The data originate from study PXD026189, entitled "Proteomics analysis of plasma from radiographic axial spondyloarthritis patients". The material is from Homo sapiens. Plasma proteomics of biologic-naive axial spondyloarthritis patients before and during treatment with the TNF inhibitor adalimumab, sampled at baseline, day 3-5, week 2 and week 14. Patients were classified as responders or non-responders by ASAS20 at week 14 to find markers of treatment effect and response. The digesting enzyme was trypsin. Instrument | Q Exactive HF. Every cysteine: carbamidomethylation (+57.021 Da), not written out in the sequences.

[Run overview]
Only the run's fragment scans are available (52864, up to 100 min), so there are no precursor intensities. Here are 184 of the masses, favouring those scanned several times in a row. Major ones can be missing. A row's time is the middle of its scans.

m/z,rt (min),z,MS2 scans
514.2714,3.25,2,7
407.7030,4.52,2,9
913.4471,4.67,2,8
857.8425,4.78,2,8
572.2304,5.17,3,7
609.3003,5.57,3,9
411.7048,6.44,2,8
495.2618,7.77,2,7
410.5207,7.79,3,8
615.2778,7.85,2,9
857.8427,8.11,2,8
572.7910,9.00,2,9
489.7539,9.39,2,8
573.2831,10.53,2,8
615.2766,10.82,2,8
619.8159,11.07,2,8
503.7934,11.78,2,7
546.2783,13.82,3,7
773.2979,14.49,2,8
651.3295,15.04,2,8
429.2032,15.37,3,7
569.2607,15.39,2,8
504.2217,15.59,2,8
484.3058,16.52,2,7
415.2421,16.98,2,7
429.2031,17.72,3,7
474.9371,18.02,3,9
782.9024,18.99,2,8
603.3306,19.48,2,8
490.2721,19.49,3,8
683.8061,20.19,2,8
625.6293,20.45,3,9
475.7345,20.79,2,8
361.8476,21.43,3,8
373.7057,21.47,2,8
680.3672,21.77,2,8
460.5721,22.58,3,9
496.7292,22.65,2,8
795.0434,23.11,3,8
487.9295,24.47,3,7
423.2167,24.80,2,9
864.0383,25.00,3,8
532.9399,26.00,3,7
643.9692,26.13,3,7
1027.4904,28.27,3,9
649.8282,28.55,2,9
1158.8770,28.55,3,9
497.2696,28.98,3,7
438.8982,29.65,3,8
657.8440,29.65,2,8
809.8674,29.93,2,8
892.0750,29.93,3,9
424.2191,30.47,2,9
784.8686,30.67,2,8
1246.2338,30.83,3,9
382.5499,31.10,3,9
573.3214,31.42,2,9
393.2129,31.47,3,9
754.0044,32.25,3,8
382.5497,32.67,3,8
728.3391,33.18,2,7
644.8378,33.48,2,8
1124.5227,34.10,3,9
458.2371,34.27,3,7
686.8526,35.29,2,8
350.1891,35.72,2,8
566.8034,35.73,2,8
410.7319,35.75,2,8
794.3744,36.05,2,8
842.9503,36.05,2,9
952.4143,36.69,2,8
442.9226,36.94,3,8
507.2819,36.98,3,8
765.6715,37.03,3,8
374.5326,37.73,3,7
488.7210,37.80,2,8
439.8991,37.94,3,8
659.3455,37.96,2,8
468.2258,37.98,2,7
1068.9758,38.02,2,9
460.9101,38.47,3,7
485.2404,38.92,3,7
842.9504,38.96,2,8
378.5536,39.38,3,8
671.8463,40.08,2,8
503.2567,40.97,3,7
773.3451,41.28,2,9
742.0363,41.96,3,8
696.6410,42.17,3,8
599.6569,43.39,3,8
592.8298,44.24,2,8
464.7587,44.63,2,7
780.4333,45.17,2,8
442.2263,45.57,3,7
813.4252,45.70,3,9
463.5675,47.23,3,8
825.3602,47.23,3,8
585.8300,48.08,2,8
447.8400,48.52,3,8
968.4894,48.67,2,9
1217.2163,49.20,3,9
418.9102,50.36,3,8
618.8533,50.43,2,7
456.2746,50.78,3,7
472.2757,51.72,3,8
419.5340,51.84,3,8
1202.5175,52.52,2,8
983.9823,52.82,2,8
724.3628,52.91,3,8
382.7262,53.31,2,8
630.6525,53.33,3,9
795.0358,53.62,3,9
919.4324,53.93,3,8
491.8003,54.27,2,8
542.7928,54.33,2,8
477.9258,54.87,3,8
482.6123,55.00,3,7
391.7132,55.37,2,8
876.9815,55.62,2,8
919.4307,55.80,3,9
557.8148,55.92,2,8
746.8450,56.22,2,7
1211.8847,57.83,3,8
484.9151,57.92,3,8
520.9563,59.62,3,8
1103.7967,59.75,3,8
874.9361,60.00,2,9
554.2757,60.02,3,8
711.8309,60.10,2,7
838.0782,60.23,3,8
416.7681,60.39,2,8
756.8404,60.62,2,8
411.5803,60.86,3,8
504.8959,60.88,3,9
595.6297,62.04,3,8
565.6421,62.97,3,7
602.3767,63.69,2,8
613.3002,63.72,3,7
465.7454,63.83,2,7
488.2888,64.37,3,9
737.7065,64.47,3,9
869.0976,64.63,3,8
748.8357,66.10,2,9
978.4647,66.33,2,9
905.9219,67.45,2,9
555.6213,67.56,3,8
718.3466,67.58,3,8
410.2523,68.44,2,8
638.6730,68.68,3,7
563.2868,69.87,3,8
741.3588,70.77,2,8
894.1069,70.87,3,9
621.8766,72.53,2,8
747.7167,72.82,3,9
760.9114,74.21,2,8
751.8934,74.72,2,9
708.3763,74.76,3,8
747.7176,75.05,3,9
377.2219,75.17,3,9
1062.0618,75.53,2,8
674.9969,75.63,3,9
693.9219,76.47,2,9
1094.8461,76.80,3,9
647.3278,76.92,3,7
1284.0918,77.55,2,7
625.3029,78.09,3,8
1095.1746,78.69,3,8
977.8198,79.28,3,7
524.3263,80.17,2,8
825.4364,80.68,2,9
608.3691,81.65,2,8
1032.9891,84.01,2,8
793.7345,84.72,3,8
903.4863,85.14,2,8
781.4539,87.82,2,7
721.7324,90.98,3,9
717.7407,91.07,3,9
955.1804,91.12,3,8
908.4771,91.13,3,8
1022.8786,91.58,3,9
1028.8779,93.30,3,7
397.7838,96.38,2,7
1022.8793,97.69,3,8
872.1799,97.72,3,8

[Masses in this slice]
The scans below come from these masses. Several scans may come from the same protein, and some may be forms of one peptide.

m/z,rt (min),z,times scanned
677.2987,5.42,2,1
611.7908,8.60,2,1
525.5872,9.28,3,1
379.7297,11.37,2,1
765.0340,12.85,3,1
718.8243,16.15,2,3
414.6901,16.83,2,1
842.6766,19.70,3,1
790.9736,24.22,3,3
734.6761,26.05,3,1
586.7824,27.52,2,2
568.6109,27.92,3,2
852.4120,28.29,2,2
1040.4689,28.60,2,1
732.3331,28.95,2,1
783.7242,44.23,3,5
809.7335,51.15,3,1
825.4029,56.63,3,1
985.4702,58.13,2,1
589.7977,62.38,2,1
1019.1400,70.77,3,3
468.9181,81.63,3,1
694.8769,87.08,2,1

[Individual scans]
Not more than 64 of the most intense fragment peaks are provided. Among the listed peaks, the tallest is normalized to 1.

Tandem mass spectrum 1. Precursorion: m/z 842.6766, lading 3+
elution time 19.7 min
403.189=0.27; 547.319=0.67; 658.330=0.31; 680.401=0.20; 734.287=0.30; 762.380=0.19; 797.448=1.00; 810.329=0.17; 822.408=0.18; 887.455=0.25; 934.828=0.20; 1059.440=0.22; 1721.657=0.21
Potential peptides: {"RLLCN[Deamidated]GDNDCGDQSDEANCRR": "60%"}
Source protein: Complement component C8 beta chain (C8B, P07358), if the peptide is right
Labelled peaks:
403.189=0.27 <y6++>; 547.319=0.67 <?>; 658.330=0.31 <b5>; 680.401=0.20 <?>; 734.287=0.30 <y12++>; 762.380=0.19 <?>; 797.448=1.00 <?>; 810.329=0.17 <?>; 822.408=0.18 <?>; 887.455=0.25 <?>; 934.828=0.20 <?>; 1059.440=0.22 <b9>; 1721.657=0.21 <b15>

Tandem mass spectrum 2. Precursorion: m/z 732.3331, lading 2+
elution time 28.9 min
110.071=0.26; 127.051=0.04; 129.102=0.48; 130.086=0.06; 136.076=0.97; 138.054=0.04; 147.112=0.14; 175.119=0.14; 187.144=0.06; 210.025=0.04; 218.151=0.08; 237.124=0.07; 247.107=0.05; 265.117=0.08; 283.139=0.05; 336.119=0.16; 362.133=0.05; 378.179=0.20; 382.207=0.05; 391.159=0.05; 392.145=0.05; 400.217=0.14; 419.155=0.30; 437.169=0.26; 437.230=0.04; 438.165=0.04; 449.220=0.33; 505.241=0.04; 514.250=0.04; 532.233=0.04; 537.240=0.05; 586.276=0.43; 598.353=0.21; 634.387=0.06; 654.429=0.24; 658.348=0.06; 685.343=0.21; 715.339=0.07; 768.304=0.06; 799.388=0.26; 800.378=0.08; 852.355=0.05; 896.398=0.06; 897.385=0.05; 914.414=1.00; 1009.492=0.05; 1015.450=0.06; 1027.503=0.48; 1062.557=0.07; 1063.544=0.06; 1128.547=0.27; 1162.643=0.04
Potential peptides: {"GDYTLN[Deamidated]NVHACAK": "80%", "GDYTLNN[Deamidated]VHACAK": "20%"}
Source protein: Complement component C8 beta chain (C8B, P07358)
Labelled peaks under the best match:
110.071=0.26 <imm H>; 127.051=0.04 <?>; 129.102=0.48 <y1-H2O>; 130.086=0.06 <y1-NH3>; 136.076=0.97 <imm Y>; 138.054=0.04 <?>; 147.112=0.14 <y1>; 175.119=0.14 <?>; 187.144=0.06 <?>; 210.025=0.04 <?>; 218.151=0.08 <y2>; 237.124=0.07 <internal YT-CO>; 247.107=0.05 <internal YT-H2O>; 265.117=0.08 <internal YT>; 283.139=0.05 <?>; 336.119=0.16 <b3>; 362.133=0.05 <?>; 378.179=0.20 <y3>; 382.207=0.05 <?>; 391.159=0.05 <?>; 392.145=0.05 <?>; 400.217=0.14 <?>; 419.155=0.30 <b4-H2O>; 437.169=0.26 <b4>; 437.230=0.04 <?>; 438.165=0.04 <?>; 449.220=0.33 <y4>; 505.241=0.04 <?>; 514.250=0.04 <y9++>; 532.233=0.04 <b5-H2O>; 537.240=0.05 <?>; 586.276=0.43 <y5>; 598.353=0.21 <?>; 634.387=0.06 <?>; 654.429=0.24 <?>; 658.348=0.06 <?>; 685.343=0.21 <y6>; 715.339=0.07 <?>; 768.304=0.06 <?>; 799.388=0.26 <y7>; 800.378=0.08 <?>; 852.355=0.05 <?>; 896.398=0.06 <?>; 897.385=0.05 <y8-NH3>; 914.414=1.00 <y8>; 1009.492=0.05 <?>; 1015.450=0.06 <b9>; 1027.503=0.48 <y9>; 1062.557=0.07 <?>; 1063.544=0.06 <?>; 1128.547=0.27 <y10>; 1162.643=0.04 <?>

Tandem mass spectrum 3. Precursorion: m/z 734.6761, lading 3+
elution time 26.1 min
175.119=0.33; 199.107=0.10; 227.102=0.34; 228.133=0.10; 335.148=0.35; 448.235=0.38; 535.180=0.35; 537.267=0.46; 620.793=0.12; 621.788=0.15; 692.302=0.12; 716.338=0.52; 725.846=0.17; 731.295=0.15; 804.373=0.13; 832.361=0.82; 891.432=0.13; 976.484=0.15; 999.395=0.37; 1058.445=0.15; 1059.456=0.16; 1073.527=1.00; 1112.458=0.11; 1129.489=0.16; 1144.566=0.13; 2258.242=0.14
Potential peptides: {"N[Deamidated]LREGTCPEAPTDECKPVK": "40%"}
Source protein: Serotransferrin (TF, P02787), if the peptide is right
Labelled peaks:
175.119=0.33 <?>; 199.107=0.10 <internal PT>; 227.102=0.34 <internal PE>; 228.133=0.10 <?>; 335.148=0.35 <?>; 448.235=0.38 <?>; 535.180=0.35 <?>; 537.267=0.46 <y9++>; 620.793=0.12 <?>; 621.788=0.15 <?>; 692.302=0.12 <?>; 716.338=0.52 <?>; 725.846=0.17 <?>; 731.295=0.15 <?>; 804.373=0.13 <?>; 832.361=0.82 <b7>; 891.432=0.13 <?>; 976.484=0.15 <?>; 999.395=0.37 <?>; 1058.445=0.15 <b9>; 1059.456=0.16 <b9 13C>; 1073.527=1.00 <y9>; 1112.458=0.11 <b10-NH3>; 1129.489=0.16 <b10>; 1144.566=0.13 <y10>; 2258.242=0.14 <?>

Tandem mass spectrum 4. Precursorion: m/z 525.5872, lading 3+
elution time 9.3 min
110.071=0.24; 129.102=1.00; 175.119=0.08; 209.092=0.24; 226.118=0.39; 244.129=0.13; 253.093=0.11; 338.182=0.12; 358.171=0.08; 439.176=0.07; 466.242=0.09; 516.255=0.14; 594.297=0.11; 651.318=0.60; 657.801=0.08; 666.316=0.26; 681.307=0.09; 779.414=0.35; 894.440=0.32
Potential peptides: {"DKNWHDKGQQYR": "99%"}
Source protein: Apolipoprotein L1 (APOL1, O14791)
Labelled peaks:
110.071=0.24 <imm H>; 129.102=1.00 <?>; 175.119=0.08 <y1>; 209.092=0.24 <?>; 226.118=0.39 <b2-H2O>; 244.129=0.13 <b2>; 253.093=0.11 <internal HD>; 338.182=0.12 <y2>; 358.171=0.08 <b3>; 439.176=0.07 <?>; 466.242=0.09 <y3>; 516.255=0.14 <y8++>; 594.297=0.11 <y4>; 651.318=0.60 <y5>; 657.801=0.08 <y10-NH3++>; 666.316=0.26 <y10++>; 681.307=0.09 <b5>; 779.414=0.35 <y6>; 894.440=0.32 <y7>

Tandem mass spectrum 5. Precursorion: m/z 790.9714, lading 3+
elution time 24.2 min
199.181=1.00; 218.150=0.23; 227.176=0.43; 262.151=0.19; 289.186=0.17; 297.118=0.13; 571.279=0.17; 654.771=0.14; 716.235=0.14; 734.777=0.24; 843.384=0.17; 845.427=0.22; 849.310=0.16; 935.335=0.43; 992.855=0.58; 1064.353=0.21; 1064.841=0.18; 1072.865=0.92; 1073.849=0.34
Potential peptides: {"LLCN[Deamidated]GDNDCGDQ[Deamidated]SDEANCRR": "55%", "LLCN[Deamidated]GDNDCGDQSDEAN[Deamidated]CRR": "35%"}
Source protein: Complement component C8 beta chain (C8B, P07358)
Labelled peaks under the best match:
199.181=1.00 <a2>; 218.150=0.23 <?>; 227.176=0.43 <b2>; 262.151=0.19 <?>; 289.186=0.17 <?>; 297.118=0.13 <?>; 571.279=0.17 <?>; 654.771=0.14 <y11++>; 716.235=0.14 <?>; 734.777=0.24 <y12++>; 843.384=0.17 <?>; 845.427=0.22 <?>; 849.310=0.16 <y14++>; 935.335=0.43 <y16++>; 992.855=0.58 <y17++>; 1064.353=0.21 <y18-NH3++>; 1064.841=0.18 <?>; 1072.865=0.92 <y18++>; 1073.849=0.34 <?>

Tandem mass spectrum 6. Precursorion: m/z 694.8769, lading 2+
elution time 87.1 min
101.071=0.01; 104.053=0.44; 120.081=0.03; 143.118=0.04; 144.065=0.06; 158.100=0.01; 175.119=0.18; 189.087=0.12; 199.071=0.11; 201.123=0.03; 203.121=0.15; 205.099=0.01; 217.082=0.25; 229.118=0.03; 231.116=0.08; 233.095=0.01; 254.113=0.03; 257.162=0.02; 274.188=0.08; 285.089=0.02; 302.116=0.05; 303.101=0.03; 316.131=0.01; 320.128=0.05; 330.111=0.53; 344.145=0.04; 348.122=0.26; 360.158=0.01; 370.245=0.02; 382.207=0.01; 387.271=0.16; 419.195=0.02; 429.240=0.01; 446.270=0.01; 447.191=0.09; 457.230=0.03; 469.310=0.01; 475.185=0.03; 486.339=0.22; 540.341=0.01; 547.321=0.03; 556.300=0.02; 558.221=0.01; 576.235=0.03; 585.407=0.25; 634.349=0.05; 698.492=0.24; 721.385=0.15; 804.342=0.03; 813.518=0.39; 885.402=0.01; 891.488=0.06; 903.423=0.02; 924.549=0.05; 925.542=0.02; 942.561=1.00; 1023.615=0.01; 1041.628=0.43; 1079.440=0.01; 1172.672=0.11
Potential peptides: {"DTMVEDLVVLVR": "99%"}
Source protein: Complement component C8 beta chain (C8B, P07358)
Labelled peaks:
101.071=0.01 <?>; 104.053=0.44 <imm M>; 120.081=0.03 <?>; 143.118=0.04 <?>; 144.065=0.06 <?>; 158.100=0.01 <?>; 175.119=0.18 <y1>; 189.087=0.12 <a2>; 199.071=0.11 <b2-H2O>; 201.123=0.03 <internal VE-CO>; 203.121=0.15 <internal MV-CO>; 205.099=0.01 <internal TM-CO>; 217.082=0.25 <b2>; 229.118=0.03 <internal VE>; 231.116=0.08 <internal MV>; 233.095=0.01 <internal TM>; 254.113=0.03 <?>; 257.162=0.02 <y2-NH3>; 274.188=0.08 <y2>; 285.089=0.02 <?>; 302.116=0.05 <?>; 303.101=0.03 <?>; 316.131=0.01 <?>; 320.128=0.05 <a3>; 330.111=0.53 <b3-H2O>; 344.145=0.04 <internal VED>; 348.122=0.26 <b3>; 360.158=0.01 <internal MVE>; 370.245=0.02 <y3-NH3>; 382.207=0.01 <?>; 387.271=0.16 <y3>; 419.195=0.02 <a4>; 429.240=0.01 <?>; 446.270=0.01 <?>; 447.191=0.09 <b4>; 457.230=0.03 <internal VEDL>; 469.310=0.01 <y4-NH3>; 475.185=0.03 <internal MVED>; 486.339=0.22 <y4>; 540.341=0.01 <?>; 547.321=0.03 <?>; 556.300=0.02 <?>; 558.221=0.01 <b5-H2O>; 576.235=0.03 <b5>; 585.407=0.25 <y5>; 634.349=0.05 <?>; 698.492=0.24 <y6>; 721.385=0.15 <?>; 804.342=0.03 <b7>; 813.518=0.39 <y7>; 885.402=0.01 <b8-H2O>; 891.488=0.06 <?>; 903.423=0.02 <?>; 924.549=0.05 <y8-H2O>; 925.542=0.02 <y8-NH3>; 942.561=1.00 <y8>; 1023.615=0.01 <y9-H2O>; 1041.628=0.43 <y9>; 1079.440=0.01 <?>; 1172.672=0.11 <y10>

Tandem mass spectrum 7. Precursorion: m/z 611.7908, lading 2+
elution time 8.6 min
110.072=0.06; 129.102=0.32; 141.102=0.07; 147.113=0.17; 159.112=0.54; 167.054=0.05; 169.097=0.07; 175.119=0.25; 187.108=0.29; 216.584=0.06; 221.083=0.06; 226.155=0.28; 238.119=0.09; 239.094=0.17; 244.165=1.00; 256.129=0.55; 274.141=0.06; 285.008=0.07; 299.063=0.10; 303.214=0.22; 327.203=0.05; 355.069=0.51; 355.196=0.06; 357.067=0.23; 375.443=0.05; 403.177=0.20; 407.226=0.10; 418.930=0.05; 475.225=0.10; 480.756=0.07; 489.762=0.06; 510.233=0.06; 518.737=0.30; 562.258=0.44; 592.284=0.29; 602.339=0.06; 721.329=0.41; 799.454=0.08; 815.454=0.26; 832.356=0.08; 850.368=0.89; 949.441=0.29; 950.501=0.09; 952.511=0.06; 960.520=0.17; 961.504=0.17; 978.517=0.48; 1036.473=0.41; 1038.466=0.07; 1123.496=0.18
Potential peptides: {"VSSVEECQ[Deamidated]KR": "99%"}
Source protein: Plasma kallikrein (KLKB1, P03952)
Labelled peaks:
110.072=0.06 <?>; 129.102=0.32 <?>; 141.102=0.07 <?>; 147.113=0.17 <?>; 159.112=0.54 <a2>; 167.054=0.05 <?>; 169.097=0.07 <b2-H2O>; 175.119=0.25 <y1>; 187.108=0.29 <b2>; 216.584=0.06 <?>; 221.083=0.06 <?>; 226.155=0.28 <?>; 238.119=0.09 <?>; 239.094=0.17 <?>; 244.165=1.00 <?>; 256.129=0.55 <b3-H2O>; 274.141=0.06 <b3>; 285.008=0.07 <?>; 299.063=0.10 <?>; 303.214=0.22 <y2>; 327.203=0.05 <?>; 355.069=0.51 <?>; 355.196=0.06 <b4-H2O>; 357.067=0.23 <?>; 375.443=0.05 <?>; 403.177=0.20 <?>; 407.226=0.10 <?>; 418.930=0.05 <?>; 475.225=0.10 <y7++>; 480.756=0.07 <?>; 489.762=0.06 <?>; 510.233=0.06 <?>; 518.737=0.30 <y8++>; 562.258=0.44 <y9++>; 592.284=0.29 <y4>; 602.339=0.06 <?>; 721.329=0.41 <y5>; 799.454=0.08 <?>; 815.454=0.26 <?>; 832.356=0.08 <y6-H2O>; 850.368=0.89 <y6>; 949.441=0.29 <y7>; 950.501=0.09 <?>; 952.511=0.06 <?>; 960.520=0.17 <?>; 961.504=0.17 <?>; 978.517=0.48 <?>; 1036.473=0.41 <y8>; 1038.466=0.07 <?>; 1123.496=0.18 <y9>

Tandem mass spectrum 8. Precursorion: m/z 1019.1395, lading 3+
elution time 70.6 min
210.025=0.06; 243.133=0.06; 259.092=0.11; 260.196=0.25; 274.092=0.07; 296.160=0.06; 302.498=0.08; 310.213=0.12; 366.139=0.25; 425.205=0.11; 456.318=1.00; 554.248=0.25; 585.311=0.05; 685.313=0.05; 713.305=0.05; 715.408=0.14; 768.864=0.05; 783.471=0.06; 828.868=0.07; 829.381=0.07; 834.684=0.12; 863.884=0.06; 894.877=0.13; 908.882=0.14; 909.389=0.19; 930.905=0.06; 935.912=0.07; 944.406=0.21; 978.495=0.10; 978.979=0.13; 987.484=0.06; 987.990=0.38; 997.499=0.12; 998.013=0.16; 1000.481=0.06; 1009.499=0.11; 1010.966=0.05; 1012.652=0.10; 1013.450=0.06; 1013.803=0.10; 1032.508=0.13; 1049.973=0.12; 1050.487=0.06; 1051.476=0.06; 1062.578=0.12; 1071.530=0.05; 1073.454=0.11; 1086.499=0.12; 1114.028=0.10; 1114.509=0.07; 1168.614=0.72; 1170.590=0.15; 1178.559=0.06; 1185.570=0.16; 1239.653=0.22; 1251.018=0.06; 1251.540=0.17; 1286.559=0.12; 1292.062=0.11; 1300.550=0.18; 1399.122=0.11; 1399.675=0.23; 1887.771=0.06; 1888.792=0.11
Potential peptides: {"[Gln->pyro-Glu]-QALEEFQKEVSSCHCAPCQGNGVPVLK": "99%"}
Source protein: Complement component C8 beta chain (C8B, P07358)
Labelled peaks:
210.025=0.06 <?>; 243.133=0.06 <internal LE>; 259.092=0.11 <internal EE>; 260.196=0.25 <y2>; 274.092=0.07 <?>; 296.160=0.06 <b3>; 302.498=0.08 <?>; 310.213=0.12 <internal PVL>; 366.139=0.25 <?>; 425.205=0.11 <b4>; 456.318=1.00 <y4>; 554.248=0.25 <b5>; 585.311=0.05 <?>; 685.313=0.05 <?>; 713.305=0.05 <?>; 715.408=0.14 <?>; 768.864=0.05 <y14++>; 783.471=0.06 <y8>; 828.868=0.07 <b14++>; 829.381=0.07 <b7>; 834.684=0.12 <?>; 863.884=0.06 <?>; 894.877=0.13 <?>; 908.882=0.14 <b15++>; 909.389=0.19 <b15++ 13C>; 930.905=0.06 <?>; 935.912=0.07 <y17++>; 944.406=0.21 <b16++>; 978.495=0.10 <?>; 978.979=0.13 <?>; 987.484=0.06 <?>; 987.990=0.38 <?>; 997.499=0.12 <?>; 998.013=0.16 <?>; 1000.481=0.06 <?>; 1009.499=0.11 <?>; 1010.966=0.05 <?>; 1012.652=0.10 <?>; 1013.450=0.06 <precursor-NH3+++>; 1013.803=0.10 <?>; 1032.508=0.13 <?>; 1049.973=0.12 <y19++>; 1050.487=0.06 <?>; 1051.476=0.06 <?>; 1062.578=0.12 <?>; 1071.530=0.05 <?>; 1073.454=0.11 <?>; 1086.499=0.12 <b9>; 1114.028=0.10 <y20++>; 1114.509=0.07 <?>; 1168.614=0.72 <y11>; 1170.590=0.15 <?>; 1178.559=0.06 <?>; 1185.570=0.16 <b10>; 1239.653=0.22 <y12>; 1251.018=0.06 <b22++>; 1251.540=0.17 <?>; 1286.559=0.12 <?>; 1292.062=0.11 <b23-NH3++>; 1300.550=0.18 <b23++>; 1399.122=0.11 <?>; 1399.675=0.23 <y13>; 1887.771=0.06 <b16>; 1888.792=0.11 <?>

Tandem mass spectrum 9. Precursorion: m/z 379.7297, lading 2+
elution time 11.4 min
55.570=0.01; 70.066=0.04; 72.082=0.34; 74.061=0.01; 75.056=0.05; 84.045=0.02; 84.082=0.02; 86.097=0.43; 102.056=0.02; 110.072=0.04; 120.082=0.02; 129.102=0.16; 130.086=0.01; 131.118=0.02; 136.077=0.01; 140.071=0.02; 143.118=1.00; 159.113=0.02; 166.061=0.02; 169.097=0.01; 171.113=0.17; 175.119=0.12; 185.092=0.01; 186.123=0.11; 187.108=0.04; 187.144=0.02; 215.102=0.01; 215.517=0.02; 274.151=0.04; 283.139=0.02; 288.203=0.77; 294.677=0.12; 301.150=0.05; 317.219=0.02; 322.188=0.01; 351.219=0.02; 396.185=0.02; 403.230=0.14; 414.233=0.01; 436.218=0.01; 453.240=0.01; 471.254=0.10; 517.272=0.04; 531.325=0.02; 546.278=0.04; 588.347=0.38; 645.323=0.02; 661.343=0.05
Potential peptides: {"GIGKDIR": "99%"}
Source protein: Apolipoprotein L1 (APOL1, O14791)
Labelled peaks:
55.570=0.01 <?>; 70.066=0.04 <?>; 72.082=0.34 <?>; 74.061=0.01 <?>; 75.056=0.05 <?>; 84.045=0.02 <?>; 84.082=0.02 <imm K-NH3>; 86.097=0.43 <imm L/I>; 102.056=0.02 <?>; 110.072=0.04 <?>; 120.082=0.02 <?>; 129.102=0.16 <?>; 130.086=0.01 <?>; 131.118=0.02 <?>; 136.077=0.01 <?>; 140.071=0.02 <?>; 143.118=1.00 <a2>; 159.113=0.02 <?>; 166.061=0.02 <?>; 169.097=0.01 <?>; 171.113=0.17 <b2>; 175.119=0.12 <y1>; 185.092=0.01 <?>; 186.123=0.11 <internal GK>; 187.108=0.04 <?>; 187.144=0.02 <?>; 215.102=0.01 <?>; 215.517=0.02 <?>; 274.151=0.04 <?>; 283.139=0.02 <?>; 288.203=0.77 <y2>; 294.677=0.12 <y5++>; 301.150=0.05 <internal GKD>; 317.219=0.02 <?>; 322.188=0.01 <?>; 351.219=0.02 <y6++>; 396.185=0.02 <?>; 403.230=0.14 <y3>; 414.233=0.01 <internal IGKD>; 436.218=0.01 <?>; 453.240=0.01 <?>; 471.254=0.10 <b5>; 517.272=0.04 <?>; 531.325=0.02 <y4>; 546.278=0.04 <?>; 588.347=0.38 <y5>; 645.323=0.02 <?>; 661.343=0.05 <?>

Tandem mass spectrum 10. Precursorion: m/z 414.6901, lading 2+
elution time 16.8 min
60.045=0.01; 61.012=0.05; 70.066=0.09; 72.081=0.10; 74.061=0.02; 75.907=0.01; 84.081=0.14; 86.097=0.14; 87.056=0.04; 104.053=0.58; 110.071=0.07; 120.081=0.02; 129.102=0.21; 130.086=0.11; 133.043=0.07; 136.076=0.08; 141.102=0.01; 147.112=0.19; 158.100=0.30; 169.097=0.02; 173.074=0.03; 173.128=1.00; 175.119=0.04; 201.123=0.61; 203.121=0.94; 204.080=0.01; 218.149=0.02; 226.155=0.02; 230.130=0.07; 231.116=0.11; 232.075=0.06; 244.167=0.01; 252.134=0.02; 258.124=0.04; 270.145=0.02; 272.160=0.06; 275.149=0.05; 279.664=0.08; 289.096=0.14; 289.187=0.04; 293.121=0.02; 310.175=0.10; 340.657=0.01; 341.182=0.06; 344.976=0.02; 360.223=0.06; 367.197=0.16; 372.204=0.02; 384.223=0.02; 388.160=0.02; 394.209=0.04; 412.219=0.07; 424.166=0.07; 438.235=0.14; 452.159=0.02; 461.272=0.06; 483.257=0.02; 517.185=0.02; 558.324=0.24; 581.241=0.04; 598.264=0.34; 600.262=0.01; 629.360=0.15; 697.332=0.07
Potential peptides: {"MVCAGYK": "99%"}
Source protein: Plasma kallikrein (KLKB1, P03952)
Labelled peaks:
60.045=0.01 <?>; 61.012=0.05 <?>; 70.066=0.09 <?>; 72.081=0.10 <imm V>; 74.061=0.02 <?>; 75.907=0.01 <?>; 84.081=0.14 <imm K-NH3>; 86.097=0.14 <?>; 87.056=0.04 <?>; 104.053=0.58 <imm M>; 110.071=0.07 <?>; 120.081=0.02 <?>; 129.102=0.21 <y1-H2O>; 130.086=0.11 <y1-NH3>; 133.043=0.07 <imm C(cam)>; 136.076=0.08 <imm Y>; 141.102=0.01 <?>; 147.112=0.19 <y1>; 158.100=0.30 <?>; 169.097=0.02 <?>; 173.074=0.03 <?>; 173.128=1.00 <?>; 175.119=0.04 <?>; 201.123=0.61 <?>; 203.121=0.94 <a2>; 204.080=0.01 <?>; 218.149=0.02 <?>; 226.155=0.02 <?>; 230.130=0.07 <?>; 231.116=0.11 <b2>; 232.075=0.06 <?>; 244.167=0.01 <?>; 252.134=0.02 <?>; 258.124=0.04 <?>; 270.145=0.02 <?>; 272.160=0.06 <?>; 275.149=0.05 <?>; 279.664=0.08 <?>; 289.096=0.14 <internal CAG>; 289.187=0.04 <?>; 293.121=0.02 <?>; 310.175=0.10 <y2>; 340.657=0.01 <y6-NH3++>; 341.182=0.06 <?>; 344.976=0.02 <?>; 360.223=0.06 <?>; 367.197=0.16 <y3>; 372.204=0.02 <?>; 384.223=0.02 <?>; 388.160=0.02 <?>; 394.209=0.04 <?>; 412.219=0.07 <?>; 424.166=0.07 <?>; 438.235=0.14 <y4>; 452.159=0.02 <internal CAGY>; 461.272=0.06 <?>; 483.257=0.02 <?>; 517.185=0.02 <?>; 558.324=0.24 <?>; 581.241=0.04 <y5-NH3>; 598.264=0.34 <y5>; 600.262=0.01 <?>; 629.360=0.15 <?>; 697.332=0.07 <y6>
Likely interfering peptide: SLAPTAAAK, 2+, precursor 415.24. Ions: 201.123 -> b2, 218.149 -> y2, 272.160 -> b3, 289.187 -> y3, 360.223 -> y4, 461.272 -> y5, 558.324 -> y6, 629.360 -> y7

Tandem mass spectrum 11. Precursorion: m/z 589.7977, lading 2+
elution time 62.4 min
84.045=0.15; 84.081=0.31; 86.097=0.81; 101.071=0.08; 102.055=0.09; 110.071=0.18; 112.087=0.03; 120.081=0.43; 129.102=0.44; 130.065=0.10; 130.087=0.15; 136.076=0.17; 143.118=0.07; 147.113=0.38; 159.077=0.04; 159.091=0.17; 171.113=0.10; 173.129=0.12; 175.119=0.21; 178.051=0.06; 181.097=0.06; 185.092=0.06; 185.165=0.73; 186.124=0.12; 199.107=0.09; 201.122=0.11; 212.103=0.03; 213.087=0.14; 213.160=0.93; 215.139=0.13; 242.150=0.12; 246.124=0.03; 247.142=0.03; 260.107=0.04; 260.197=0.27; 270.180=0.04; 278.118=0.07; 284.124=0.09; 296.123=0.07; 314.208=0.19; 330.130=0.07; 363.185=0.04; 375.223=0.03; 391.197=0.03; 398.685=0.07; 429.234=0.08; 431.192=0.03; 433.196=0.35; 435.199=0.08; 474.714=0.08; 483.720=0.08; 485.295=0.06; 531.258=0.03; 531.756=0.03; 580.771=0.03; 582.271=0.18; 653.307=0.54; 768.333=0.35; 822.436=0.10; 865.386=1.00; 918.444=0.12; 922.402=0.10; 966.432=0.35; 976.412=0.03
Potential peptides: not identified

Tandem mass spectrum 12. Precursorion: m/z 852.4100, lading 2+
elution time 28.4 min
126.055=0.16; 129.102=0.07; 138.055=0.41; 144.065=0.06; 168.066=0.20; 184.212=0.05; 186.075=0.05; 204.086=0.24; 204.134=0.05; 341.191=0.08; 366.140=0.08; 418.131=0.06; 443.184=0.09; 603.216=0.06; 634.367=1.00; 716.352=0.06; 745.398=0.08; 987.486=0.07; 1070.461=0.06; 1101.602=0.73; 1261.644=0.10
Potential peptides: {"AAGNECPELQPPVHGK": "90%"}
Source protein: Mannan-binding lectin serine protease 1 (MASP1, P48740)
Labelled peaks:
126.055=0.16 <?>; 129.102=0.07 <y1-H2O>; 138.055=0.41 <?>; 144.065=0.06 <?>; 168.066=0.20 <?>; 184.212=0.05 <?>; 186.075=0.05 <?>; 204.086=0.24 <?>; 204.134=0.05 <y2>; 341.191=0.08 <y3>; 366.140=0.08 <?>; 418.131=0.06 <?>; 443.184=0.09 <b5>; 603.216=0.06 <b6>; 634.367=1.00 <y6>; 716.352=0.06 <?>; 745.398=0.08 <y7-NH3>; 987.486=0.07 <?>; 1070.461=0.06 <b10>; 1101.602=0.73 <y10>; 1261.644=0.10 <y11>

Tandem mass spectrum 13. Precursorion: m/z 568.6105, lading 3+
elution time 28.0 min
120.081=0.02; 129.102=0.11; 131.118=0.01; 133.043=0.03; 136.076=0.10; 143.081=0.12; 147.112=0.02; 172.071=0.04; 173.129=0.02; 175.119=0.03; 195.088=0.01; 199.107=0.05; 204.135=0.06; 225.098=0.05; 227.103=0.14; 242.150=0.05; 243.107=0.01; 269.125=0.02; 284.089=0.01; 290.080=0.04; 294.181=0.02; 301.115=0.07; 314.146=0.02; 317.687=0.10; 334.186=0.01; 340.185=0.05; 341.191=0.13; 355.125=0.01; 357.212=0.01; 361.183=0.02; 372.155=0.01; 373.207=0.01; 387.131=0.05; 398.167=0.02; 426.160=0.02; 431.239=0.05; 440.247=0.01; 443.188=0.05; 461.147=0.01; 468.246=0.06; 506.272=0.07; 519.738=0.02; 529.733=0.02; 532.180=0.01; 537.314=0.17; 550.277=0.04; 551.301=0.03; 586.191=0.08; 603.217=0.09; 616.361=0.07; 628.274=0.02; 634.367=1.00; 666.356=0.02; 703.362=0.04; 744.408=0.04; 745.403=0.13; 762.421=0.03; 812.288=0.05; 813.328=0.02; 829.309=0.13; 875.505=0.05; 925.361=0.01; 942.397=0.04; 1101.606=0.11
Same neutral mass as scan 12, in a different charge state and at about the same time. Shared peaks include that scan's b5, b6, y2, y3, y6 and y10.
Potential peptides: {"AAGNECPELQPPVHGK": "99%"}
Source protein: Mannan-binding lectin serine protease 1 (MASP1, P48740)
Labelled peaks:
120.081=0.02 <?>; 129.102=0.11 <y1-H2O>; 131.118=0.01 <?>; 133.043=0.03 <imm C(cam)>; 136.076=0.10 <?>; 143.081=0.12 <b2>; 147.112=0.02 <y1>; 172.071=0.04 <internal GN>; 173.129=0.02 <?>; 175.119=0.03 <?>; 195.088=0.01 <internal HG>; 199.107=0.05 <internal PE-CO>; 204.135=0.06 <y2>; 225.098=0.05 <?>; 227.103=0.14 <internal PE>; 242.150=0.05 <internal LQ>; 243.107=0.01 <internal AGN>; 269.125=0.02 <?>; 284.089=0.01 <?>; 290.080=0.04 <internal EC>; 294.181=0.02 <internal PPV>; 301.115=0.07 <internal GNE>; 314.146=0.02 <b4>; 317.687=0.10 <y6++>; 334.186=0.01 <internal PVH>; 340.185=0.05 <internal PEL>; 341.191=0.13 <y3>; 355.125=0.01 <?>; 357.212=0.01 <?>; 361.183=0.02 <?>; 372.155=0.01 <?>; 373.207=0.01 <y7-NH3++>; 387.131=0.05 <internal ECP>; 398.167=0.02 <?>; 426.160=0.02 <b5-NH3>; 431.239=0.05 <internal PPVH>; 440.247=0.01 <?>; 443.188=0.05 <b5>; 461.147=0.01 <internal GNEC>; 468.246=0.06 <internal PELQ>; 506.272=0.07 <?>; 519.738=0.02 <?>; 529.733=0.02 <?>; 532.180=0.01 <?>; 537.314=0.17 <y5>; 550.277=0.04 <?>; 551.301=0.03 <y10++>; 586.191=0.08 <b6-NH3>; 603.217=0.09 <b6>; 616.361=0.07 <?>; 628.274=0.02 <?>; 634.367=1.00 <y6>; 666.356=0.02 <?>; 703.362=0.04 <?>; 744.408=0.04 <?>; 745.403=0.13 <y7-NH3>; 762.421=0.03 <y7>; 812.288=0.05 <b8-NH3>; 813.328=0.02 <?>; 829.309=0.13 <b8>; 875.505=0.05 <y8>; 925.361=0.01 <b9-NH3>; 942.397=0.04 <b9>; 1101.606=0.11 <y10>

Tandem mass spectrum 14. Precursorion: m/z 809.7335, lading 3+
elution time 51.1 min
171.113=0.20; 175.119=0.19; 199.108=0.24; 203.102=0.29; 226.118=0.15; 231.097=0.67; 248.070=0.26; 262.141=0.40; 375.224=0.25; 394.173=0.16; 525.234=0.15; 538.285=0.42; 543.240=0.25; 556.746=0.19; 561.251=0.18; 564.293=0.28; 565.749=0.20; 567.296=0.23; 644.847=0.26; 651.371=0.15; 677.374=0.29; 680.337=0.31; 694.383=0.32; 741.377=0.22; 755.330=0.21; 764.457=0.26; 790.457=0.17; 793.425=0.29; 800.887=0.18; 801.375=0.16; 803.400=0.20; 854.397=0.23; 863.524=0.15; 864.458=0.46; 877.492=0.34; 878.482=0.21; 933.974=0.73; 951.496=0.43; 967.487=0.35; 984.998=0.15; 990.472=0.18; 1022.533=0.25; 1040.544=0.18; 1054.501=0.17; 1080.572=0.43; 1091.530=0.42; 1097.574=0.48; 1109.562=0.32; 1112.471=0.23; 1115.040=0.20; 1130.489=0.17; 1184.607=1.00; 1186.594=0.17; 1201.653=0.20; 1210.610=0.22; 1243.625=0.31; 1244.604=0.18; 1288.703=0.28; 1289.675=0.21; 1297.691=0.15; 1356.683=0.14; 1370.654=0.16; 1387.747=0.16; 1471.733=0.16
Potential peptides: {"TPSSSTPQENTISGYSLLTCKR": "99%"}
Source protein: Plasma kallikrein (KLKB1, P03952)
Labelled peaks:
171.113=0.20 <a2>; 175.119=0.19 <y1>; 199.108=0.24 <b2>; 203.102=0.29 <?>; 226.118=0.15 <?>; 231.097=0.67 <?>; 248.070=0.26 <?>; 262.141=0.40 <?>; 375.224=0.25 <?>; 394.173=0.16 <?>; 525.234=0.15 <?>; 538.285=0.42 <?>; 543.240=0.25 <b6-H2O>; 556.746=0.19 <?>; 561.251=0.18 <b6>; 564.293=0.28 <y4>; 565.749=0.20 <?>; 567.296=0.23 <?>; 644.847=0.26 <?>; 651.371=0.15 <?>; 677.374=0.29 <y5>; 680.337=0.31 <?>; 694.383=0.32 <?>; 741.377=0.22 <?>; 755.330=0.21 <?>; 764.457=0.26 <?>; 790.457=0.17 <y6>; 793.425=0.29 <?>; 800.887=0.18 <?>; 801.375=0.16 <?>; 803.400=0.20 <?>; 854.397=0.23 <?>; 863.524=0.15 <?>; 864.458=0.46 <?>; 877.492=0.34 <y7>; 878.482=0.21 <?>; 933.974=0.73 <y16++>; 951.496=0.43 <?>; 967.487=0.35 <?>; 984.998=0.15 <?>; 990.472=0.18 <?>; 1022.533=0.25 <y8-H2O>; 1040.544=0.18 <y8>; 1054.501=0.17 <?>; 1080.572=0.43 <?>; 1091.530=0.42 <?>; 1097.574=0.48 <y9>; 1109.562=0.32 <?>; 1112.471=0.23 <b11-H2O>; 1115.040=0.20 <y20++>; 1130.489=0.17 <b11>; 1184.607=1.00 <y10>; 1186.594=0.17 <?>; 1201.653=0.20 <?>; 1210.610=0.22 <?>; 1243.625=0.31 <?>; 1244.604=0.18 <?>; 1288.703=0.28 <?>; 1289.675=0.21 <?>; 1297.691=0.15 <y11>; 1356.683=0.14 <?>; 1370.654=0.16 <?>; 1387.747=0.16 <?>; 1471.733=0.16 <?>

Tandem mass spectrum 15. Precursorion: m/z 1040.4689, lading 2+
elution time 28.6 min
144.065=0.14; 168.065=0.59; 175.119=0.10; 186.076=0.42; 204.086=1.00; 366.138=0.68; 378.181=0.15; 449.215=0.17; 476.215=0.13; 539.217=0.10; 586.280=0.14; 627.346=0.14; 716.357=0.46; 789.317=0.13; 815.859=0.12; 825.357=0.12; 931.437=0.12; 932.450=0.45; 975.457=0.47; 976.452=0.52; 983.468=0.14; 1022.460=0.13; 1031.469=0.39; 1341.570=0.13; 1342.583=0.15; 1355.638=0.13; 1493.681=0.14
Potential peptides: {"EAMERGDYTLNNVHACAK picked at isotope +1": "90%"}
Source protein: Complement component C8 beta chain (C8B, P07358)
Labelled peaks:
144.065=0.14 <?>; 168.065=0.59 <?>; 175.119=0.10 <?>; 186.076=0.42 <?>; 204.086=1.00 <?>; 366.138=0.68 <?>; 378.181=0.15 <y3>; 449.215=0.17 <y4>; 476.215=0.13 <?>; 539.217=0.10 <?>; 586.280=0.14 <y5>; 627.346=0.14 <?>; 716.357=0.46 <?>; 789.317=0.13 <b7>; 815.859=0.12 <b14++>; 825.357=0.12 <?>; 931.437=0.12 <y16-NH3++>; 932.450=0.45 <?>; 975.457=0.47 <y17++>; 976.452=0.52 <?>; 983.468=0.14 <?>; 1022.460=0.13 <?>; 1031.469=0.39 <precursor-NH3++>; 1341.570=0.13 <?>; 1342.583=0.15 <?>; 1355.638=0.13 <?>; 1493.681=0.14 <b13>

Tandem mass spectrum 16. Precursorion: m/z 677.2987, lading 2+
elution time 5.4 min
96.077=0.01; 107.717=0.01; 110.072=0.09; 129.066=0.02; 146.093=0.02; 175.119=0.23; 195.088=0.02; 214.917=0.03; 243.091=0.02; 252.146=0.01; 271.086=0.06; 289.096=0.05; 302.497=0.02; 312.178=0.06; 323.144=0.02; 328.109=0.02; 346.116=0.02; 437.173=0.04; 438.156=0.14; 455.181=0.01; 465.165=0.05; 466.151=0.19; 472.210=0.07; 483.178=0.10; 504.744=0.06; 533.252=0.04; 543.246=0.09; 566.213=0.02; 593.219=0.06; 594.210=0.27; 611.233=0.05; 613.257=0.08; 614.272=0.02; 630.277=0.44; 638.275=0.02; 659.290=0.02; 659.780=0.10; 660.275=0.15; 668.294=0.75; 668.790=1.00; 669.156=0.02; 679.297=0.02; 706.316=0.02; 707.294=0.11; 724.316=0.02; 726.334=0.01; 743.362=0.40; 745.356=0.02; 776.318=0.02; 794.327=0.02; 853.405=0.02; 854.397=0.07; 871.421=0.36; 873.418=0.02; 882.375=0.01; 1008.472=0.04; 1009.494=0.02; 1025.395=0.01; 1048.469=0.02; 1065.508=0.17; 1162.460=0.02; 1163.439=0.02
Potential peptides: {"QCGHQISACHR": "99%"}
Source protein: Plasma kallikrein (KLKB1, P03952)
Labelled peaks:
96.077=0.01 <?>; 107.717=0.01 <?>; 110.072=0.09 <imm H>; 129.066=0.02 <?>; 146.093=0.02 <?>; 175.119=0.23 <y1>; 195.088=0.02 <internal GH>; 214.917=0.03 <?>; 243.091=0.02 <?>; 252.146=0.01 <?>; 271.086=0.06 <b2-H2O>; 289.096=0.05 <b2>; 302.497=0.02 <?>; 312.178=0.06 <y2>; 323.144=0.02 <internal GHQ>; 328.109=0.02 <b3-H2O>; 346.116=0.02 <b3>; 437.173=0.04 <?>; 438.156=0.14 <?>; 455.181=0.01 <y3-NH3>; 465.165=0.05 <b4-H2O>; 466.151=0.19 <b4-NH3>; 472.210=0.07 <y3>; 483.178=0.10 <b4>; 504.744=0.06 <y8++>; 533.252=0.04 <y9++>; 543.246=0.09 <y4>; 566.213=0.02 <?>; 593.219=0.06 <b5-H2O>; 594.210=0.27 <b5-NH3>; 611.233=0.05 <b5>; 613.257=0.08 <?>; 614.272=0.02 <?>; 630.277=0.44 <y5>; 638.275=0.02 <?>; 659.290=0.02 <?>; 659.780=0.10 <?>; 660.275=0.15 <?>; 668.294=0.75 <precursor-H2O++>; 668.790=1.00 <precursor-NH3++>; 669.156=0.02 <?>; 679.297=0.02 <?>; 706.316=0.02 <b6-H2O>; 707.294=0.11 <b6-NH3>; 724.316=0.02 <b6>; 726.334=0.01 <y6-NH3>; 743.362=0.40 <y6>; 745.356=0.02 <?>; 776.318=0.02 <?>; 794.327=0.02 <b7-NH3>; 853.405=0.02 <y7-H2O>; 854.397=0.07 <y7-NH3>; 871.421=0.36 <y7>; 873.418=0.02 <?>; 882.375=0.01 <b8>; 1008.472=0.04 <y8>; 1009.494=0.02 <?>; 1025.395=0.01 <b9-NH3>; 1048.469=0.02 <y9-NH3>; 1065.508=0.17 <y9>; 1162.460=0.02 <b10-NH3>; 1163.439=0.02 <?>

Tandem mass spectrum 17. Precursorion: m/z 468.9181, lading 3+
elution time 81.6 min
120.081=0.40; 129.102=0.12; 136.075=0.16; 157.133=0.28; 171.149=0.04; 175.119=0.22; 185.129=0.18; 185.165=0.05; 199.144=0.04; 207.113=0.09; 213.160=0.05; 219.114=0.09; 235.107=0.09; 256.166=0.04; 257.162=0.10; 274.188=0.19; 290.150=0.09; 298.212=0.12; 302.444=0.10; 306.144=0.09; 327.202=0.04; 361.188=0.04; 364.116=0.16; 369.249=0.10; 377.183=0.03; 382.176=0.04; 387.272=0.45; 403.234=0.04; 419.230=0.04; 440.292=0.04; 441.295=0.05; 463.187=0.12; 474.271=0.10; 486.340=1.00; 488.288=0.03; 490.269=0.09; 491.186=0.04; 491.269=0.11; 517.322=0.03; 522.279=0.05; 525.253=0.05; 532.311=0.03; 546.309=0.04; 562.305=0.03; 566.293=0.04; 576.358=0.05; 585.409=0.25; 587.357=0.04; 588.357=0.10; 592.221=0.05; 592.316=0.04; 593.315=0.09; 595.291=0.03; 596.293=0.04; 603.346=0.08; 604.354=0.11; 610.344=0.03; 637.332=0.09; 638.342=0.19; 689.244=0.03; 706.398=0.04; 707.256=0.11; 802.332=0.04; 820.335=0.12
Against scan 6, this peptide measures about 15.99 Da heavier. The peaks in common include scan 6's y1, y2, y3, y4 and y5. Moved by the same mass: scan 6's b3 to 364.116, b4 to 463.187, b7 to 820.335.
Potential peptides: {"DTM[Oxidation]VEDLVVLVR": "99%"}
Source protein: Complement component C8 beta chain (C8B, P07358)
Labelled peaks:
120.081=0.40 <?>; 129.102=0.12 <?>; 136.075=0.16 <?>; 157.133=0.28 <?>; 171.149=0.04 <internal VV-CO>; 175.119=0.22 <y1>; 185.129=0.18 <?>; 185.165=0.05 <internal LV-CO>; 199.144=0.04 <internal VV>; 207.113=0.09 <?>; 213.160=0.05 <internal LV>; 219.114=0.09 <?>; 235.107=0.09 <?>; 256.166=0.04 <?>; 257.162=0.10 <y2-NH3>; 274.188=0.19 <y2>; 290.150=0.09 <?>; 298.212=0.12 <?>; 302.444=0.10 <?>; 306.144=0.09 <?>; 327.202=0.04 <?>; 361.188=0.04 <?>; 364.116=0.16 <b3>; 369.249=0.10 <?>; 377.183=0.03 <?>; 382.176=0.04 <?>; 387.272=0.45 <y3>; 403.234=0.04 <?>; 419.230=0.04 <?>; 440.292=0.04 <?>; 441.295=0.05 <?>; 463.187=0.12 <b4>; 474.271=0.10 <?>; 486.340=1.00 <y4>; 488.288=0.03 <?>; 490.269=0.09 <?>; 491.186=0.04 <?>; 491.269=0.11 <?>; 517.322=0.03 <?>; 522.279=0.05 <?>; 525.253=0.05 <?>; 532.311=0.03 <?>; 546.309=0.04 <?>; 562.305=0.03 <?>; 566.293=0.04 <?>; 576.358=0.05 <?>; 585.409=0.25 <y5>; 587.357=0.04 <?>; 588.357=0.10 <?>; 592.221=0.05 <?>; 592.316=0.04 <?>; 593.315=0.09 <?>; 595.291=0.03 <?>; 596.293=0.04 <?>; 603.346=0.08 <?>; 604.354=0.11 <?>; 610.344=0.03 <?>; 637.332=0.09 <?>; 638.342=0.19 <?>; 689.244=0.03 <b6-H2O>; 706.398=0.04 <?>; 707.256=0.11 <b6>; 802.332=0.04 <b7-H2O>; 820.335=0.12 <b7>

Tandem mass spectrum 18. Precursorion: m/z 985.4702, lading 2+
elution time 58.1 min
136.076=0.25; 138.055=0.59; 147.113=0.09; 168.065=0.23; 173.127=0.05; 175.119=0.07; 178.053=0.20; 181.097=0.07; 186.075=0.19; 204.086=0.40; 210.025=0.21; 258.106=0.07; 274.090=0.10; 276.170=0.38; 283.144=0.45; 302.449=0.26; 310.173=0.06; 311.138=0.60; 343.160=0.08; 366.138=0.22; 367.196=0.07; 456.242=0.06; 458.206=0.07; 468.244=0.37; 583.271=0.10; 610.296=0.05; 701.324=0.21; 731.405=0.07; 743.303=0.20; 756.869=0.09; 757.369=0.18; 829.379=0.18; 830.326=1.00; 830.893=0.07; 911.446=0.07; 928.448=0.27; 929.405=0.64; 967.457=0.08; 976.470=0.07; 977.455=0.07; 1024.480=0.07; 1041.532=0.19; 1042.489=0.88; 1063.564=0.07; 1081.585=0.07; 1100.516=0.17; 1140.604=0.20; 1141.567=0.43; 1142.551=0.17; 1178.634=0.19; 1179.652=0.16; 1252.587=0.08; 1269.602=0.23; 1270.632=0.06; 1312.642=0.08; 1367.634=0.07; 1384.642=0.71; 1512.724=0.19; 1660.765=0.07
Potential peptides: {"YFFKDQVLVSCDTGYK": "99%"}
Source protein: Mannan-binding lectin serine protease 1 (MASP1, P48740)
Labelled peaks:
136.076=0.25 <imm Y>; 138.055=0.59 <?>; 147.113=0.09 <y1>; 168.065=0.23 <?>; 173.127=0.05 <?>; 175.119=0.07 <?>; 178.053=0.20 <?>; 181.097=0.07 <?>; 186.075=0.19 <?>; 204.086=0.40 <?>; 210.025=0.21 <?>; 258.106=0.07 <?>; 274.090=0.10 <?>; 276.170=0.38 <internal FK>; 283.144=0.45 <a2>; 302.449=0.26 <?>; 310.173=0.06 <y2>; 311.138=0.60 <b2>; 343.160=0.08 <internal DQV>; 366.138=0.22 <?>; 367.196=0.07 <y3>; 456.242=0.06 <internal DQVL>; 458.206=0.07 <b3>; 468.244=0.37 <y4>; 583.271=0.10 <y5>; 610.296=0.05 <?>; 701.324=0.21 <b5>; 731.405=0.07 <?>; 743.303=0.20 <y6>; 756.869=0.09 <y13++>; 757.369=0.18 <?>; 829.379=0.18 <b6>; 830.326=1.00 <y7>; 830.893=0.07 <b14++>; 911.446=0.07 <b7-NH3>; 928.448=0.27 <b7>; 929.405=0.64 <y8>; 967.457=0.08 <?>; 976.470=0.07 <precursor-H2O++>; 977.455=0.07 <?>; 1024.480=0.07 <y9-H2O>; 1041.532=0.19 <b8>; 1042.489=0.88 <y9>; 1063.564=0.07 <?>; 1081.585=0.07 <?>; 1100.516=0.17 <?>; 1140.604=0.20 <b9>; 1141.567=0.43 <y10>; 1142.551=0.17 <?>; 1178.634=0.19 <?>; 1179.652=0.16 <?>; 1252.587=0.08 <y11-NH3>; 1269.602=0.23 <y11>; 1270.632=0.06 <?>; 1312.642=0.08 <?>; 1367.634=0.07 <y12-NH3>; 1384.642=0.71 <y12>; 1512.724=0.19 <y13>; 1660.765=0.07 <b14>

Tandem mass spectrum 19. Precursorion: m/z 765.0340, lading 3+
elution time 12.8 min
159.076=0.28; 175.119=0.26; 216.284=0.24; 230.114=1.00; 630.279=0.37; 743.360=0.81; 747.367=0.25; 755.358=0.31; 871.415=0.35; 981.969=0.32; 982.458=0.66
Potential peptides: {"TGAVSGHSLKQCGHQISACHR picked at isotope +2": "75%", "TGAVSGHSLKQ[Deamidated]CGHQISACHR picked at isotope +1": "10%"}
Source protein: Plasma kallikrein (KLKB1, P03952)
Labelled peaks under the best match:
159.076=0.28 <b2>; 175.119=0.26 <y1>; 216.284=0.24 <?>; 230.114=1.00 <b3>; 630.279=0.37 <y5>; 743.360=0.81 <y6>; 747.367=0.25 <?>; 755.358=0.31 <?>; 871.415=0.35 <y7>; 981.969=0.32 <y17++>; 982.458=0.66 <?>

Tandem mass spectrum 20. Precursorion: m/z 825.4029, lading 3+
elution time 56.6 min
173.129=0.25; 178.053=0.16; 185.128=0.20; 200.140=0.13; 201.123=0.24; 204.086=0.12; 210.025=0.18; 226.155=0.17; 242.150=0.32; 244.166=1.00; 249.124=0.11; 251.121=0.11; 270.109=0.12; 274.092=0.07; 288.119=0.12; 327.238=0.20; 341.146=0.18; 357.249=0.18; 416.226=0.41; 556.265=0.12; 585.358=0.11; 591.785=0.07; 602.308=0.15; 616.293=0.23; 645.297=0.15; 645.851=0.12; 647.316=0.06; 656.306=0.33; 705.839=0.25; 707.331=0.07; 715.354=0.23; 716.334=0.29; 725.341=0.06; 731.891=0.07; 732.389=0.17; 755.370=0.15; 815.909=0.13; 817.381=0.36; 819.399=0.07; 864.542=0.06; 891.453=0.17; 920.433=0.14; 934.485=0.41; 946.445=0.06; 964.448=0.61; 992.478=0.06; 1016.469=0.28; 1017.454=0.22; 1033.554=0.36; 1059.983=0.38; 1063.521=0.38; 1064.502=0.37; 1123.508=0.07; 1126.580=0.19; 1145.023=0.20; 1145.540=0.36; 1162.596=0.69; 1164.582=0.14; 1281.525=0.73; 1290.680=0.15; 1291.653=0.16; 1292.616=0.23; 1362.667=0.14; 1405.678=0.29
Potential peptides: unidentified

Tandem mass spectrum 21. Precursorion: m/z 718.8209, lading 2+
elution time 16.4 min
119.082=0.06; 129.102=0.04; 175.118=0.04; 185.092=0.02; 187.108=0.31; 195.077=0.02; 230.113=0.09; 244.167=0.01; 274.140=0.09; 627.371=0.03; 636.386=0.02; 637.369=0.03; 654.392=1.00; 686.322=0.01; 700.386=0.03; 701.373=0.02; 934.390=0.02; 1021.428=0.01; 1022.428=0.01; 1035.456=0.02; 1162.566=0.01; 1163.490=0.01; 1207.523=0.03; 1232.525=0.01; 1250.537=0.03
Potential peptides: {"TQSSDGKAQ[Deamidated]MQSPA": "65%", "TQSSDGKAQMQ[Deamidated]SPA": "15%"}
Source protein: Plasma kallikrein (KLKB1, P03952), if the peptide is right
Labelled peaks under the best match:
119.082=0.06 <?>; 129.102=0.04 <?>; 175.118=0.04 <?>; 185.092=0.02 <?>; 187.108=0.31 <y2>; 195.077=0.02 <?>; 230.113=0.09 <b2>; 244.167=0.01 <?>; 274.140=0.09 <y3>; 627.371=0.03 <?>; 636.386=0.02 <?>; 637.369=0.03 <?>; 654.392=1.00 <?>; 686.322=0.01 <?>; 700.386=0.03 <?>; 701.373=0.02 <?>; 934.390=0.02 <?>; 1021.428=0.01 <?>; 1022.428=0.01 <?>; 1035.456=0.02 <?>; 1162.566=0.01 <?>; 1163.490=0.01 <b11>; 1207.523=0.03 <y12>; 1232.525=0.01 <b12-H2O>; 1250.537=0.03 <b12>

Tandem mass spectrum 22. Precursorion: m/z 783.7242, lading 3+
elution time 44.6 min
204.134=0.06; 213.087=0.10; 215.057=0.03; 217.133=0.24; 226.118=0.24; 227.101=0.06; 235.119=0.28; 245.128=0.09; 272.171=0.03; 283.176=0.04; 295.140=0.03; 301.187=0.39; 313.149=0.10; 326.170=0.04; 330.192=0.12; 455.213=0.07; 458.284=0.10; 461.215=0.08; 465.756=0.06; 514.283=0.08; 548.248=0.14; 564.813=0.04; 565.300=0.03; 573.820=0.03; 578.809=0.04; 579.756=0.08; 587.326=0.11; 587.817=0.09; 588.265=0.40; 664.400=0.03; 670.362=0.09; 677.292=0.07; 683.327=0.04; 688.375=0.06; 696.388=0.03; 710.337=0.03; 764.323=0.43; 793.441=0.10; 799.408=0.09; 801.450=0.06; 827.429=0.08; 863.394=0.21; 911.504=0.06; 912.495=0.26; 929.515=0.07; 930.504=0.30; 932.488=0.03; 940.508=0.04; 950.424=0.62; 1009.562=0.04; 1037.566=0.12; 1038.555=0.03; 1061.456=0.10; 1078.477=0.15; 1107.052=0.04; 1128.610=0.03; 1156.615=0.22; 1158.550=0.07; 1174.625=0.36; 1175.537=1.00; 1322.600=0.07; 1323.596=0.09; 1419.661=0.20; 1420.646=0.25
Potential peptides: {"AGDKENIFNADHFPLWYRR": "60%"}
Source protein: Voltage-dependent calcium channel subunit alpha-2/delta-3 (CACNA2D3, Q8IZS8), if the peptide is right
Labelled peaks:
204.134=0.06 <?>; 213.087=0.10 <?>; 215.057=0.03 <?>; 217.133=0.24 <?>; 226.118=0.24 <?>; 227.101=0.06 <?>; 235.119=0.28 <?>; 245.128=0.09 <?>; 272.171=0.03 <?>; 283.176=0.04 <?>; 295.140=0.03 <?>; 301.187=0.39 <?>; 313.149=0.10 <?>; 326.170=0.04 <?>; 330.192=0.12 <?>; 455.213=0.07 <?>; 458.284=0.10 <?>; 461.215=0.08 <?>; 465.756=0.06 <?>; 514.283=0.08 <?>; 548.248=0.14 <?>; 564.813=0.04 <?>; 565.300=0.03 <?>; 573.820=0.03 <?>; 578.809=0.04 <?>; 579.756=0.08 <b11-NH3++>; 587.326=0.11 <?>; 587.817=0.09 <y8++>; 588.265=0.40 <b11++>; 664.400=0.03 <?>; 670.362=0.09 <?>; 677.292=0.07 <?>; 683.327=0.04 <?>; 688.375=0.06 <?>; 696.388=0.03 <?>; 710.337=0.03 <b7-H2O>; 764.323=0.43 <?>; 793.441=0.10 <y5>; 799.408=0.09 <?>; 801.450=0.06 <?>; 827.429=0.08 <?>; 863.394=0.21 <?>; 911.504=0.06 <?>; 912.495=0.26 <?>; 929.515=0.07 <?>; 930.504=0.30 <?>; 932.488=0.03 <?>; 940.508=0.04 <?>; 950.424=0.62 <?>; 1009.562=0.04 <?>; 1037.566=0.12 <y7>; 1038.555=0.03 <?>; 1061.456=0.10 <?>; 1078.477=0.15 <?>; 1107.052=0.04 <?>; 1128.610=0.03 <?>; 1156.615=0.22 <?>; 1158.550=0.07 <?>; 1174.625=0.36 <y8>; 1175.537=1.00 <b11>; 1322.600=0.07 <?>; 1323.596=0.09 <?>; 1419.661=0.20 <?>; 1420.646=0.25 <?>

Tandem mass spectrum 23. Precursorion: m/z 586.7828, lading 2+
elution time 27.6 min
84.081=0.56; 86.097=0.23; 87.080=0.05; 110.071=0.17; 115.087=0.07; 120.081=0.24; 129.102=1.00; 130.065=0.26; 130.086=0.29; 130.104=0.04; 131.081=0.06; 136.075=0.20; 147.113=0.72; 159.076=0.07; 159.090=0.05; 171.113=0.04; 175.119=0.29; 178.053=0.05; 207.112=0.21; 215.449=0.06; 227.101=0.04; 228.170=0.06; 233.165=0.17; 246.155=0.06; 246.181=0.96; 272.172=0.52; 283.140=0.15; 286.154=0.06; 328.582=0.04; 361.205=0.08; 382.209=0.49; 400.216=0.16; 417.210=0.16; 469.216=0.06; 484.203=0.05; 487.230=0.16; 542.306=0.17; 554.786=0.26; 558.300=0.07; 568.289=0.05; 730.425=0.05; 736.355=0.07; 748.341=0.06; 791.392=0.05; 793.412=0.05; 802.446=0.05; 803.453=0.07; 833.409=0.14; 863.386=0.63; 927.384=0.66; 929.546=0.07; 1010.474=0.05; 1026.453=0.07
Potential peptides: unknown

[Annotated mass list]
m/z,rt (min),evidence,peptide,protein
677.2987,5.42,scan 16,QCGHQISACHR,KLKB1
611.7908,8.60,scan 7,VSSVEECQ[Deamidated]KR,KLKB1
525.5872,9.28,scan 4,DKNWHDKGQQYR,APOL1
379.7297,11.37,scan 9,GIGKDIR,APOL1
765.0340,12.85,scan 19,TGAVSGHSLKQCGHQISACHR picked at isotope +2 (uncertain),KLKB1
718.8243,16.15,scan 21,TQSSDGKAQ[Deamidated]MQSPA (uncertain),"KLKB1, if the peptide is right"
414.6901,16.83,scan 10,MVCAGYK,KLKB1
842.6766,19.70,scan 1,RLLCN[Deamidated]GDNDCGDQSDEANCRR (uncertain),"C8B, if the peptide is right"
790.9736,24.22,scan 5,LLCN[Deamidated]GDNDCGDQ[Deamidated]SDEANCRR (site uncertain),C8B
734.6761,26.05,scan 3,N[Deamidated]LREGTCPEAPTDECKPVK (only a guess),"TF, if the peptide is right"
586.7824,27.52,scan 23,not assigned,-
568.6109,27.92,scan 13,AAGNECPELQPPVHGK,MASP1
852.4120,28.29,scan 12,AAGNECPELQPPVHGK,MASP1
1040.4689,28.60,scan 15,EAMERGDYTLNNVHACAK picked at isotope +1,C8B
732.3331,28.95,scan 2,GDYTLN[Deamidated]NVHACAK (site uncertain),C8B
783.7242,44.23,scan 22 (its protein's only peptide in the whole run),AGDKENIFNADHFPLWYRR (uncertain),"CACNA2D3, if the peptide is right (rests on one peptide)"
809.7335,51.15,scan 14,TPSSSTPQENTISGYSLLTCKR,KLKB1
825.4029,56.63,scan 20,not assigned,-
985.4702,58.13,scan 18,YFFKDQVLVSCDTGYK,MASP1
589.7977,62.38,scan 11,not assigned,-
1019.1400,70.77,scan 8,[Gln->pyro-Glu]-QALEEFQKEVSSCHCAPCQGNGVPVLK,C8B
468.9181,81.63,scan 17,DTM[Oxidation]VEDLVVLVR,C8B
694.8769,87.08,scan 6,DTMVEDLVVLVR,C8B

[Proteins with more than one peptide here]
- Scans 2, 5, 6, 8, 15 and 17: 5 peptides of Complement component C8 beta chain (C8B, P07358). These scans cover residues 138-157, 363-380, 417-428 and 491-517 of its 591 residues. Scan 1 may belong here too.
- Scans 4 and 9: 2 peptides of Apolipoprotein L1 (APOL1, O14791). These scans cover residues 126-137 and 278-284 of its 398 residues.
- Scans 7, 10, 14, 16 and 19: 5 peptides of Plasma kallikrein (KLKB1, P03952). These scans cover residues 93-113, 131-140, 265-286 and 561-567 of its 638 residues. Scan 21 may belong here too.
- Scans 12, 13 and 18: 2 peptides of Mannan-binding lectin serine protease 1 (MASP1, P48740). These scans cover residues 296-311 and 319-334 of its 699 residues.